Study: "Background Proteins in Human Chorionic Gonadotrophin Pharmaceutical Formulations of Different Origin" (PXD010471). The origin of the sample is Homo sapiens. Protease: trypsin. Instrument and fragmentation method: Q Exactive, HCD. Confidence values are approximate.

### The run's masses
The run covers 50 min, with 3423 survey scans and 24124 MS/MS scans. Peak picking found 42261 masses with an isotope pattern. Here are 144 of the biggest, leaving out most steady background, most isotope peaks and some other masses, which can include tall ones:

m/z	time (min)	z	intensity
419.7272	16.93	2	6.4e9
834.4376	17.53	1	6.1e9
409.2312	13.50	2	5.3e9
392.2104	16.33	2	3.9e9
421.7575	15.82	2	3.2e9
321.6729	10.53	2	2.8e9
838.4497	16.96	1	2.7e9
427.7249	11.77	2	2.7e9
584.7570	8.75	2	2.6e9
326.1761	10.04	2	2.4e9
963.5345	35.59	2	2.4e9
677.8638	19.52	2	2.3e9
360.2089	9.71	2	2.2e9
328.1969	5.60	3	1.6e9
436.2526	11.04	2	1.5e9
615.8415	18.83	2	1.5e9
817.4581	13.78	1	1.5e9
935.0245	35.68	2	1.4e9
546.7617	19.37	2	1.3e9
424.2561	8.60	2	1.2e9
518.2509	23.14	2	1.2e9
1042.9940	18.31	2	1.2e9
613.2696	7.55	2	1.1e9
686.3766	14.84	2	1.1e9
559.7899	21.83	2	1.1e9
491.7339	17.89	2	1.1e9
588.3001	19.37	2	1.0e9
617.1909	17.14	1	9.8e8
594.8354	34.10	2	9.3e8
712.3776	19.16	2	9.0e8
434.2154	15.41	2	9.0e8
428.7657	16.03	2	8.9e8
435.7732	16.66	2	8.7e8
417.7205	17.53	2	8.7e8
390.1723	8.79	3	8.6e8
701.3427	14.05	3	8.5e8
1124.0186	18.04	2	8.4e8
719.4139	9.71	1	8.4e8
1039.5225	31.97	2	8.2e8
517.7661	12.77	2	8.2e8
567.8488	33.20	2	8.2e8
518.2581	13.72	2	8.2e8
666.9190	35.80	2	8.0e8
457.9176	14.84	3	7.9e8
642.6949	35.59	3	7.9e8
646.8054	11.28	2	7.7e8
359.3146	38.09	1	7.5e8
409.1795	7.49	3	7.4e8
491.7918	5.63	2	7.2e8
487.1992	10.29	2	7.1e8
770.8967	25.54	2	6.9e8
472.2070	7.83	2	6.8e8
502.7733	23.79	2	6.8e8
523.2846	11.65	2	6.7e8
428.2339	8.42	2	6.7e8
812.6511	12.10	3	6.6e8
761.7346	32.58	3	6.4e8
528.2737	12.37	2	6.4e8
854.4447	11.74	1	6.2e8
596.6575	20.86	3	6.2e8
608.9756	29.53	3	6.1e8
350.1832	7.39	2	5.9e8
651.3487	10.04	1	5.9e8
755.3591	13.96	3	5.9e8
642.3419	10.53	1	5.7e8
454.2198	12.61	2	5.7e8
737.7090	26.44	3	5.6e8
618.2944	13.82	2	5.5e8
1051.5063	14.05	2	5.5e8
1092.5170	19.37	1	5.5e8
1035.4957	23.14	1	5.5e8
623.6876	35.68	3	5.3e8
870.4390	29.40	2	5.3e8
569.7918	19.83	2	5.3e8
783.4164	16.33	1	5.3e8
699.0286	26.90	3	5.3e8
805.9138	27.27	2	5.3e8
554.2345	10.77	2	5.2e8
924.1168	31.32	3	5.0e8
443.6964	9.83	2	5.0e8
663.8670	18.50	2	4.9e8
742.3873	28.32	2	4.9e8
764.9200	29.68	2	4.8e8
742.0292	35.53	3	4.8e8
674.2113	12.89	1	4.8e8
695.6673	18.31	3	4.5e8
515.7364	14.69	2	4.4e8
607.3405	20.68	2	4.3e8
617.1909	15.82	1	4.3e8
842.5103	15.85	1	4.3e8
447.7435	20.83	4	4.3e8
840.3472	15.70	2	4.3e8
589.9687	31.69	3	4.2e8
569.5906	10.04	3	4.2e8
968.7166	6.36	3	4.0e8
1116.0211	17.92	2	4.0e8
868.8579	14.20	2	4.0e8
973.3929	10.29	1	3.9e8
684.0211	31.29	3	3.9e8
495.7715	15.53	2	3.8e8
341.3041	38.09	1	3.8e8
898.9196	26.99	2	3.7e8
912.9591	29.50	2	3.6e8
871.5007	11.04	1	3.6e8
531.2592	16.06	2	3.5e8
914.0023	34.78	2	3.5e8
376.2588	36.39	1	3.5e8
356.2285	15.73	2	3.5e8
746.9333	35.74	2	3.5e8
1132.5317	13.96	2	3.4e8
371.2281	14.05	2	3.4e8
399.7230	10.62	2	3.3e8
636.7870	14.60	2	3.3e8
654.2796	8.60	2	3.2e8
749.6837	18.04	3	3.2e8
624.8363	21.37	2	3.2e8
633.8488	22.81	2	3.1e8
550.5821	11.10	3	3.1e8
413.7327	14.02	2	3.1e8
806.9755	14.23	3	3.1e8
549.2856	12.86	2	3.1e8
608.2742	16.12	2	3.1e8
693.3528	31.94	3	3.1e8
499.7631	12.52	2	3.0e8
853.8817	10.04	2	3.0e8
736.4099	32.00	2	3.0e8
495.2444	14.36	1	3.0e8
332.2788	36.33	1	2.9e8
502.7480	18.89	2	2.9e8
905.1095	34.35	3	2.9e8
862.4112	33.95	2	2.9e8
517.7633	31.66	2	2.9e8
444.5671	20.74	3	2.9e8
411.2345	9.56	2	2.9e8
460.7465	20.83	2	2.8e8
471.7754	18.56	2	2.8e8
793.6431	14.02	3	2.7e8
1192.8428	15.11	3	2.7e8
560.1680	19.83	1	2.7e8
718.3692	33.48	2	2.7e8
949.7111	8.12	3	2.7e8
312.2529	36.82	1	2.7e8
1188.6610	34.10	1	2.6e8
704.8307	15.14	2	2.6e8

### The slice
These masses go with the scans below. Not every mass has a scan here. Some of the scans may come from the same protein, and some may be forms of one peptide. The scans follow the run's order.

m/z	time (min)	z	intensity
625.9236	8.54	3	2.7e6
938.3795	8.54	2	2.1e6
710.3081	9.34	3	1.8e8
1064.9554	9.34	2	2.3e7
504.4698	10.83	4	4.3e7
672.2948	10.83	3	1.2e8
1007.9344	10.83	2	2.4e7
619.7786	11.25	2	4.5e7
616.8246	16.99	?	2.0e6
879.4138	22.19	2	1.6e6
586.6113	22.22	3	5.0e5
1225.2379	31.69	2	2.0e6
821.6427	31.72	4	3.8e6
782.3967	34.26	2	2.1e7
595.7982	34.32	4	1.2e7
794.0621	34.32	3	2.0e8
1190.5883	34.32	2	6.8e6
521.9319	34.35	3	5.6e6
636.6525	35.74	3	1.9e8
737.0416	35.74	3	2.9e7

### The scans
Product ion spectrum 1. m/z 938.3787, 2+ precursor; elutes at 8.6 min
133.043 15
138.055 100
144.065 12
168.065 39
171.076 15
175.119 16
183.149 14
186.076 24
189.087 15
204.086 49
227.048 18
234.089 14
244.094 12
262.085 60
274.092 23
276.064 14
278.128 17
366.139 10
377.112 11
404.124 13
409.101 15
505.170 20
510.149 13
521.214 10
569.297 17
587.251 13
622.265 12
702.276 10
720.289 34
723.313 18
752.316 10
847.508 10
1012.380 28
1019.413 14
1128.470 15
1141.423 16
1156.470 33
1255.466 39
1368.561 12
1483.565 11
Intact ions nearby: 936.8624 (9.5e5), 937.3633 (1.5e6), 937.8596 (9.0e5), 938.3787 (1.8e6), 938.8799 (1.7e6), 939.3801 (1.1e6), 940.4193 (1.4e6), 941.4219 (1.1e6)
What each peak is: imm. C(cam) (133.04), b2-H2O (171.08), b2 (189.09), y3 (409.10), y4 (510.15), y6-H2O (702.28), y6 (720.29), b10 (1019.41), a11 (1128.47), b11 (1156.47)
Interpretation: STTDC(+57.02)GGPKDHPLTC(+57.02)DD [85%]
Source protein: Choriogonadotropin subunit beta variant 2 (CGB2, Q6NT52) (or a close relative)

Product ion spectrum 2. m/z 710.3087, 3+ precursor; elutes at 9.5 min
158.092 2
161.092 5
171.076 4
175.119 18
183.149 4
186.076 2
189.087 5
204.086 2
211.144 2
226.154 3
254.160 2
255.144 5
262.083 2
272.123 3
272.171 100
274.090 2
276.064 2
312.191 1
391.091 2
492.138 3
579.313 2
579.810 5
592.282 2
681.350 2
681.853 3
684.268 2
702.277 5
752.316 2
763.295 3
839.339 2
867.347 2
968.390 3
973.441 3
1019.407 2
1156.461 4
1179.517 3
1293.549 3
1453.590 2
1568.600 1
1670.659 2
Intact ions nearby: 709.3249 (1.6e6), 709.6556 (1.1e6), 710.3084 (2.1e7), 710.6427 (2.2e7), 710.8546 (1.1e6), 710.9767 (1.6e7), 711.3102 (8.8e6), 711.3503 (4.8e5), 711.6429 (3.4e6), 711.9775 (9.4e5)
Relative to scan 1, the neutral mass is about 253.16 Da heavier. The peaks in common include that scan's b2, b10 and b11. Shifted by that mass: scan 1's y4 to 763.30 (y6 here), y6 to 973.44 (y8 here).
What each peak is: y1-NH3 (158.09), a2 (161.09), b2-H2O (171.08), y1 (175.12), int PL-CO (183.15), b2 (189.09), int PL (211.14), int PK (226.15), y2-H2O (254.16), y2-NH3 (255.14), int TC(+57.02) (262.08), b3-H2O (272.12), y2 (272.17), int DC(+57.02) (276.06), int PLT (312.19), int C(+57.02)DD (391.09), int TC(+57.02)DD (492.14), int PLTC(+57.02)DD (702.28), y6 (763.30), y8 (973.44), b10 (1019.41), b11 (1156.46)
Interpretation: STTDC(+57.02)GGPKDHPLTC(+57.02)DDPR [90%]
Source protein: Choriogonadotropin subunit beta variant 2 (CGB2, Q6NT52) (or a close relative)

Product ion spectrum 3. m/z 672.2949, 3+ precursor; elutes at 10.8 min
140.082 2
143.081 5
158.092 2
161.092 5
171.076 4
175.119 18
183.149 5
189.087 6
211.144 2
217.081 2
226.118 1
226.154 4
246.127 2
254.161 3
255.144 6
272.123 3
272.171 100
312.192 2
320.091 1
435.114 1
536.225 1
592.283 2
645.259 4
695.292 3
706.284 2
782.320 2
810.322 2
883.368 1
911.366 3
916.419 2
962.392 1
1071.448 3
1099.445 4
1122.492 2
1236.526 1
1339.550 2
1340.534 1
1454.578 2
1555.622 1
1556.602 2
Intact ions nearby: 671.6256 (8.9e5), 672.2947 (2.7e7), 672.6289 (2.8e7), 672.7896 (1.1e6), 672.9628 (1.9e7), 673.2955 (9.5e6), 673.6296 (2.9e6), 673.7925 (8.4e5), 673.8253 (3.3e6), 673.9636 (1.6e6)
Compared with scan 2, this peptide measures about 114.04 Da lighter. Recurring here: that scan's b2, y1 and y2.
What each peak is: y1-NH3 (158.09), a2 (161.09), b2-H2O (171.08), y1 (175.12), int PL-CO (183.15), b2 (189.09), int PL (211.14), int TD (217.08), int PK (226.15), y2-H2O (254.16), y2-NH3 (255.14), b3-H2O (272.12), y2 (272.17), int PLT (312.19), int TDC (320.09), int TCDD (435.11), int PLTCDD (645.26), y6 (706.28), y8 (916.42), b10 (962.39), a11 (1071.45), b11 (1099.45)
Interpretation: STTDCGGPKDHPLTCDDPR [90%]
Source protein: Choriogonadotropin subunit beta variant 2 (CGB2, Q6NT52) (or a close relative)

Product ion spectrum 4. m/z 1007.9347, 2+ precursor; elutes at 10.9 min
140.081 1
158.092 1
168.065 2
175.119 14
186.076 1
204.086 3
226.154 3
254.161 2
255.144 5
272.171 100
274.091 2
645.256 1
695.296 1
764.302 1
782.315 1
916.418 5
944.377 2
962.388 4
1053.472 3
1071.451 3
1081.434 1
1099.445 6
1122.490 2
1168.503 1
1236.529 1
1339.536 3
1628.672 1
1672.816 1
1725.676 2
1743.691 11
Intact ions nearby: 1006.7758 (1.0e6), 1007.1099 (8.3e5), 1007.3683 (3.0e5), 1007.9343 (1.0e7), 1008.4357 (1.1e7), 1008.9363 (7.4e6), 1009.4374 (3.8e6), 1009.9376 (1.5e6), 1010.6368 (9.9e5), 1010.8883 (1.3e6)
Same neutral mass as scan 3, in a different charge state and at about the same time. The peaks in common include that scan's b10, b11, y1, y2 and y8.
What each peak is: y1-NH3 (158.09), y1 (175.12), int PK (226.15), y2-H2O (254.16), y2-NH3 (255.14), y2 (272.17), int PLTCDD (645.26), y8 (916.42), b10-H2O (944.38), b10 (962.39), y9 (1053.47), a11 (1071.45), b11-H2O (1081.43), b11 (1099.45), y10 (1168.50), b16 (1628.67), b17-H2O (1725.68), b17 (1743.69)
Interpretation: STTDCGGPKDHPLTCDDPR [90%]
Source protein: Choriogonadotropin subunit beta variant 2 (CGB2, Q6NT52) (or a close relative)

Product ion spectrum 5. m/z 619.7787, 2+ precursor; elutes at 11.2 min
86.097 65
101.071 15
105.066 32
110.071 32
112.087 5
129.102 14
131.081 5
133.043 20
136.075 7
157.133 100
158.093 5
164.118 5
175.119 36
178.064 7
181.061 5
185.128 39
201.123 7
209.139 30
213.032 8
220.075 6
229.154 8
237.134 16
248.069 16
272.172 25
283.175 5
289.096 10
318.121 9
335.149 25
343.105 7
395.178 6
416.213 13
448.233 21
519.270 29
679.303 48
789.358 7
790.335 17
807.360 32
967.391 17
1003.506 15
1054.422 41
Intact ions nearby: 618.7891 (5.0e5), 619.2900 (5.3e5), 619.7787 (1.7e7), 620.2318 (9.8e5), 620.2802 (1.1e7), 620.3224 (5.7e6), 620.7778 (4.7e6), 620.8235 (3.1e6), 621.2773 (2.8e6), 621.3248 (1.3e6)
What each peak is: imm. L/I (86.10), imm. Q (101.07), imm. R-NH3 (112.09), imm. C(cam) (133.04), a2 (157.13), y1-NH3 (158.09), y1 (175.12), b2 (185.13), int LS (201.12), int SC(+57.02)-CO (220.08), int SC(+57.02) (248.07), int C(+57.02)Q (289.10), y2-NH3 (318.12), y2 (335.15), y3 (448.23), y4 (519.27), y5 (679.30), y6-NH3 (790.34), y6 (807.36), y7 (967.39), y8 (1054.42)
Interpretation: ALSC(+57.02)QC(+57.02)ALC(+57.02)R [99%]
Source protein: Choriogonadotropin subunit beta variant 2 (CGB2, Q6NT52) (or a close relative)

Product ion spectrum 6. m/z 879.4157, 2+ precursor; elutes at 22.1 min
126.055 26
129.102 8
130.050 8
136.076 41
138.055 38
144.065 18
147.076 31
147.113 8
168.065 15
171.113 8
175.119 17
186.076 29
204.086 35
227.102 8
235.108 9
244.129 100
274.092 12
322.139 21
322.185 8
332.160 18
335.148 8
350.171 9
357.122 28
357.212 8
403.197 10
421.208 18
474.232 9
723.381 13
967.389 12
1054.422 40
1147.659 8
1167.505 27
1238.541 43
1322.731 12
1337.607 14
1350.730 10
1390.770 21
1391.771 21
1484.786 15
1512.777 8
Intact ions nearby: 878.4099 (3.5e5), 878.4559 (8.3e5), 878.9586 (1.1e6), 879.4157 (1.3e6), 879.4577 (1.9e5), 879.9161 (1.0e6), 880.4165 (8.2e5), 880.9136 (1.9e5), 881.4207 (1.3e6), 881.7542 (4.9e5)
Against scan 5, this peptide measures about 519.27 Da heavier. The peaks in common include that scan's y1, y2, y7 and y8.
What each peak is: imm. Y (136.08), y1 (175.12), int SYA (322.14), b3-H2O (332.16), y2 (335.15), b3 (350.17), b4-H2O (403.20), b4 (421.21), y7 (967.39), y8 (1054.42), y9 (1167.51), y10 (1238.54), y11 (1337.61)
Interpretation: VSYAVALSC(+57.02)QC(+57.02)ALC(+57.02)R [99%]
Source protein: Choriogonadotropin subunit beta variant 2 (CGB2, Q6NT52) (or a close relative)

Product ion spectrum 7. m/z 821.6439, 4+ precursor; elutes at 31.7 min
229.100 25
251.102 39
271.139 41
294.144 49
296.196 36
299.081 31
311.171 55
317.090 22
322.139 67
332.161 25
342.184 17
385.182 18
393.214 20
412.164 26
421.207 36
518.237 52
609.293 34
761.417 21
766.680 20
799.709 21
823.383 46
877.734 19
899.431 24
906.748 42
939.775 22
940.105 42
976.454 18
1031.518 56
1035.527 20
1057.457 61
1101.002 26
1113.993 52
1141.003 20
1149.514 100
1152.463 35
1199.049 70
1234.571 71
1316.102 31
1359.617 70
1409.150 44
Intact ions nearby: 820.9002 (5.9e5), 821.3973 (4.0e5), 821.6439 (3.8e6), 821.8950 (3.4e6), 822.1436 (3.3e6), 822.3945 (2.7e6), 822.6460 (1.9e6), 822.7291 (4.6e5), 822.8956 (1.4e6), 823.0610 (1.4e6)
What each peak is: int SY (251.10), b3 (271.14), int PVV (296.20), int VNP (311.17), int SYA (322.14), int VSYA (421.21), y5 (518.24), y11-NH3++ (609.29), y20+++ (766.68), y21+++ (799.71), y22+++ (823.38), y23+++ (877.73), y24+++ (906.75), y25+++ (939.78), y25+++ M+1 (940.11), y18++ (1057.46), y19++ (1113.99), y20-NH3++ (1141.00), y20++ (1149.51), y21++ (1199.05), y23++ (1316.10), y24++ (1359.62), y25++ (1409.15)
Interpretation: GVNPVVSYAVALSC(+57.02)QC(+57.02)ALC(+57.02)RRSTTDC(+57.02)GGPK [90%]
Source protein: Choriogonadotropin subunit beta variant 2 (CGB2, Q6NT52) (or a close relative)

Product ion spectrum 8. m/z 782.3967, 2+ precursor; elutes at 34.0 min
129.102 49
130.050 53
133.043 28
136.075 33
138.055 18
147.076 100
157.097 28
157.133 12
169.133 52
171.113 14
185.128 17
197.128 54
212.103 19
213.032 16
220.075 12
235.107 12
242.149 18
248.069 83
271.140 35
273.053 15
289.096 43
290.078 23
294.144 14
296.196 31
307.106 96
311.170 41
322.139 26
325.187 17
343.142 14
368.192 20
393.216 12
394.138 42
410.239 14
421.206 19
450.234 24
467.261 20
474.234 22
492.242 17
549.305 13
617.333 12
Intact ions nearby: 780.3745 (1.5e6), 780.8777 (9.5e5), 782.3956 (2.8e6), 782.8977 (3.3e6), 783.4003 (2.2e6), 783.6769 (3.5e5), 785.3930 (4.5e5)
What each peak is: a2 (129.10), y1-NH3 (130.05), imm. C(cam) (133.04), imm. Y (136.08), y1 (147.08), b2 (157.10), int AL-CO (157.13), int PV-CO (169.13), int AV (171.11), int AL (185.13), int PV (197.13), int NP (212.10), int SC(+57.02)-CO (220.08), int YA (235.11), int AVA (242.15), int SC(+57.02) (248.07), b3 (271.14), y2-H2O (289.10), y2-NH3 (290.08), int PVV (296.20), y2 (307.11), int VNP (311.17), int SYA (322.14), b4 (368.19), y3 (394.14), int VNPV (410.24), int VSYA (421.21), b5-NH3 (450.23), b5 (467.26), b6-NH3 (549.31), int PVVSYA (617.33)
Interpretation: GVNPVVSYAVALSC(+57.02)Q [99%]
Source protein: Choriogonadotropin subunit beta variant 2 (CGB2, Q6NT52) (or a close relative)

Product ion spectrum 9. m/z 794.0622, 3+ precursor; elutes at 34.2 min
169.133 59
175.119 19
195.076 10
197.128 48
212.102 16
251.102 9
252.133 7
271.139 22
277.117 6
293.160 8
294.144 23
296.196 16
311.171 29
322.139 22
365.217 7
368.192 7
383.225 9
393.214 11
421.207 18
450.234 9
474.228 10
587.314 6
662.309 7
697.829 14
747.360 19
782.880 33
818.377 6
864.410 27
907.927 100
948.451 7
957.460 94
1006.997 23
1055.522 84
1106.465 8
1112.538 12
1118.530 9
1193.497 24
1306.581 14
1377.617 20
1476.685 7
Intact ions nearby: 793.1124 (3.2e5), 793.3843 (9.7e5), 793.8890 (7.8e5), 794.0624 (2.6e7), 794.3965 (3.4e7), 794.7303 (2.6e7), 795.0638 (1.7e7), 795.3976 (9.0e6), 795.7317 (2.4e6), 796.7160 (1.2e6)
Relative to scan 7, the neutral mass is about 903.38 Da lighter. Recurring here: that scan's b3. Moved by the same mass, divided by the ion's charge: that scan's y19++ to 662.31 (y10++ here), y20++ to 697.83 (y11++ here), y21++ to 747.36 (y12++ here), y23++ to 864.41 (y14++ here), y24++ to 907.93 (y15++ here).
What each peak is: int PV-CO (169.13), y1 (175.12), int PV (197.13), int NP (212.10), int SY (251.10), b3 (271.14), int PVV (296.20), int VNP (311.17), int SYA (322.14), b4 (368.19), int PVVS (383.23), int VSYA (421.21), b5-NH3 (450.23), y3-NH3 (474.23), y4-NH3 (587.31), y10++ (662.31), y11++ (697.83), y12++ (747.36), y13++ (782.88), y6-NH3 (818.38), y14++ (864.41), y15++ (907.93), y16-H2O++ (948.45), y16++ (957.46), y17++ (1007.00), y18++ (1055.52), y8-NH3 (1106.47), y19++ (1112.54), y9-NH3 (1193.50), y10-NH3 (1306.58), y11-NH3 (1377.62), y12-NH3 (1476.69)
Interpretation: GVNPVVSYAVALSC(+57.02)QC(+57.02)ALC(+57.02)RR [99%]
Source protein: Choriogonadotropin subunit beta variant 2 (CGB2, Q6NT52) (or a close relative)

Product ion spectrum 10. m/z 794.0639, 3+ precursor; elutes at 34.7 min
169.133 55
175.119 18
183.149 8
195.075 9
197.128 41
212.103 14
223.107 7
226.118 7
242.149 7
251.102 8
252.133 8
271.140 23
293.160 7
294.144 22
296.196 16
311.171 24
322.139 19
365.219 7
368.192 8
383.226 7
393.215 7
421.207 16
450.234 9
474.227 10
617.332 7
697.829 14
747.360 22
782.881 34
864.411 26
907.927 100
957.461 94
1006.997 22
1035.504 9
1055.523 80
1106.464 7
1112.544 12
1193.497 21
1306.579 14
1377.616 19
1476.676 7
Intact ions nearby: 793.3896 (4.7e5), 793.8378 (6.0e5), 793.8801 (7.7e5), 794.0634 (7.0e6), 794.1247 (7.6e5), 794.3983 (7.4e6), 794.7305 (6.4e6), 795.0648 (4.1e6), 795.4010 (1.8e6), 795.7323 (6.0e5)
The same precursor as scan 9. The peaks in common include that scan's y12++, y13++, y14++, y15++, y16++, y17++, y18++ and y19++.
What each peak is: int PV-CO (169.13), y1 (175.12), int PV (197.13), int NP (212.10), int SY-CO (223.11), int AVA (242.15), int SY (251.10), b3 (271.14), int PVV (296.20), int VNP (311.17), int SYA (322.14), b4 (368.19), int VSYA (421.21), b5-NH3 (450.23), y3-NH3 (474.23), int PVVSYA (617.33), y11++ (697.83), y12++ (747.36), y13++ (782.88), y14++ (864.41), y15++ (907.93), y16++ (957.46), y17++ (1007.00), y18++ (1055.52), y8-NH3 (1106.46), y19++ (1112.54), y9-NH3 (1193.50), y10-NH3 (1306.58), y11-NH3 (1377.62), y12-NH3 (1476.68)
Interpretation: GVNPVVSYAVALSC(+57.02)QC(+57.02)ALC(+57.02)RR [99%]
Source protein: Choriogonadotropin subunit beta variant 2 (CGB2, Q6NT52) (or a close relative)

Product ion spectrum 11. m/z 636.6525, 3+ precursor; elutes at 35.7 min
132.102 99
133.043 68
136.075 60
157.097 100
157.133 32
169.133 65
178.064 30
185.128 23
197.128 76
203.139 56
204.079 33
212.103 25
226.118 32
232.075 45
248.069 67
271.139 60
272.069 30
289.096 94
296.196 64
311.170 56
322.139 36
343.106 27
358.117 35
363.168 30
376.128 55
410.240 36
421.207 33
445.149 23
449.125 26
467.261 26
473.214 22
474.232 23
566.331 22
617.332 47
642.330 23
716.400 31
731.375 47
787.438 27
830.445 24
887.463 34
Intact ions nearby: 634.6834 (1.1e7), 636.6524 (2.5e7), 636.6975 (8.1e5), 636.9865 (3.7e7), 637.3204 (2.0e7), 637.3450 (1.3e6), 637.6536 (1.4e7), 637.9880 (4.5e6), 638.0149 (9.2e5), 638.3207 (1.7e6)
Against scan 8, this peptide measures about 344.16 Da heavier. Recurring here: that scan's b2, b3 and b5.
What each peak is: y1 (132.10), imm. C(cam) (133.04), imm. Y (136.08), b2 (157.10), y2-H2O (185.13), y2 (203.14), b3 (271.14), int PVV (296.20), int VNP (311.17), int SYA (322.14), int SC(+57.02)Q-H2O (358.12), y3 (363.17), int SC(+57.02)Q (376.13), int VNPV (410.24), int VSYA (421.21), int C(+57.02)QC(+57.02) (449.13), b5 (467.26), y4-H2O (473.21), b6 (566.33), int PVVSYA (617.33), b9 (887.46)
Interpretation: GVNPVVSYAVALSC(+57.02)QC(+57.02)AL [90%]
Source protein: Choriogonadotropin subunit beta variant 2 (CGB2, Q6NT52) (or a close relative)

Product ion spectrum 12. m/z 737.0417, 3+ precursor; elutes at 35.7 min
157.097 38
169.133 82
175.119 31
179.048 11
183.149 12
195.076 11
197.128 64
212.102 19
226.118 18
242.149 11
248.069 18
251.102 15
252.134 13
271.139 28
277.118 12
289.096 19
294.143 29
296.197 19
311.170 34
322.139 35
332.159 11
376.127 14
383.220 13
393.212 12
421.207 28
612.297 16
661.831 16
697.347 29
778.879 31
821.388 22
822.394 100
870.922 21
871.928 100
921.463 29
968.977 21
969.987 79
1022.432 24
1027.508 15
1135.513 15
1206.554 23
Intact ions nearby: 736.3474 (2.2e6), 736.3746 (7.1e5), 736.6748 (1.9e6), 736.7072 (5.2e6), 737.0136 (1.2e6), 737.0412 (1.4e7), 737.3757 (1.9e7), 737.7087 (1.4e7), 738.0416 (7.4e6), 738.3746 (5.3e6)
Against scan 9, the neutral mass is about 171.06 Da lighter. The peaks in common include that scan's b3 and y1. Moved by the same mass, divided by the ion's charge: scan 9's y11++ to 612.30, y12++ to 661.83, y13++ to 697.35, y14++ to 778.88, y15++ to 822.39.
What each peak is: b2 (157.10), int PV-CO (169.13), y1 (175.12), int PV (197.13), int NP (212.10), int AVA (242.15), int SY (251.10), b3 (271.14), int PVV (296.20), int VNP (311.17), int SYA (322.14), int VSYA (421.21), y11++ (612.30), y12++ (661.83), y13++ (697.35), y14++ (778.88), y15++ (822.39), y16++ (871.93), y17++ (921.46), y18++ (969.99), y9-NH3 (1022.43), y10-NH3 (1135.51), y11-NH3 (1206.55)
Interpretation: GVNPVVSYAVALSCQCALCRR [99%]
Source protein: Choriogonadotropin subunit beta variant 2 (CGB2, Q6NT52) (or a close relative)

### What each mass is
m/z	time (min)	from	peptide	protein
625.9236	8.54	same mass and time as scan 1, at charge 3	STTDC(+57.02)GGPKDHPLTC(+57.02)DD	CGB2 (or a close relative)
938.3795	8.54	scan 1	STTDC(+57.02)GGPKDHPLTC(+57.02)DD	CGB2 (or a close relative)
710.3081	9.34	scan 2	STTDC(+57.02)GGPKDHPLTC(+57.02)DDPR	CGB2 (or a close relative)
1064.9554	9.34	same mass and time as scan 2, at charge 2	STTDC(+57.02)GGPKDHPLTC(+57.02)DDPR	CGB2 (or a close relative)
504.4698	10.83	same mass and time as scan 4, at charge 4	STTDCGGPKDHPLTCDDPR	CGB2 (or a close relative)
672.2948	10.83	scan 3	STTDCGGPKDHPLTCDDPR	CGB2 (or a close relative)
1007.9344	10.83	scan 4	STTDCGGPKDHPLTCDDPR	CGB2 (or a close relative)
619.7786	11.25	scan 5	ALSC(+57.02)QC(+57.02)ALC(+57.02)R	CGB2 (or a close relative)
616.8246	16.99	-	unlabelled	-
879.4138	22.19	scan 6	VSYAVALSC(+57.02)QC(+57.02)ALC(+57.02)R	CGB2 (or a close relative)
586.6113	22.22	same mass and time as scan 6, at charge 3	VSYAVALSC(+57.02)QC(+57.02)ALC(+57.02)R	CGB2 (or a close relative)
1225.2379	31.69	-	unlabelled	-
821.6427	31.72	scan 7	GVNPVVSYAVALSC(+57.02)QC(+57.02)ALC(+57.02)RRSTTDC(+57.02)GGPK	CGB2 (or a close relative)
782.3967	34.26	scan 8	GVNPVVSYAVALSC(+57.02)Q	CGB2 (or a close relative)
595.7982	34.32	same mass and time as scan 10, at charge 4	GVNPVVSYAVALSC(+57.02)QC(+57.02)ALC(+57.02)RR	CGB2 (or a close relative)
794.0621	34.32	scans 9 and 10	GVNPVVSYAVALSC(+57.02)QC(+57.02)ALC(+57.02)RR	CGB2 (or a close relative)
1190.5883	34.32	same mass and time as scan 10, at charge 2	GVNPVVSYAVALSC(+57.02)QC(+57.02)ALC(+57.02)RR	CGB2 (or a close relative)
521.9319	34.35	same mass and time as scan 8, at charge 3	GVNPVVSYAVALSC(+57.02)Q	CGB2 (or a close relative)
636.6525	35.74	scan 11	GVNPVVSYAVALSC(+57.02)QC(+57.02)AL	CGB2 (or a close relative)
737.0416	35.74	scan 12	GVNPVVSYAVALSCQCALCRR	CGB2 (or a close relative)

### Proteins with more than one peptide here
- Scans 1, 2, 3, 4, 5, 6, 7, 8, 9, 10, 11 and 12: 8 peptides of Choriogonadotropin subunit beta variant 2 (CGB2, Q6NT52). These scans cover residues 93-132 of its 163 residues. Each could also come from a close relative.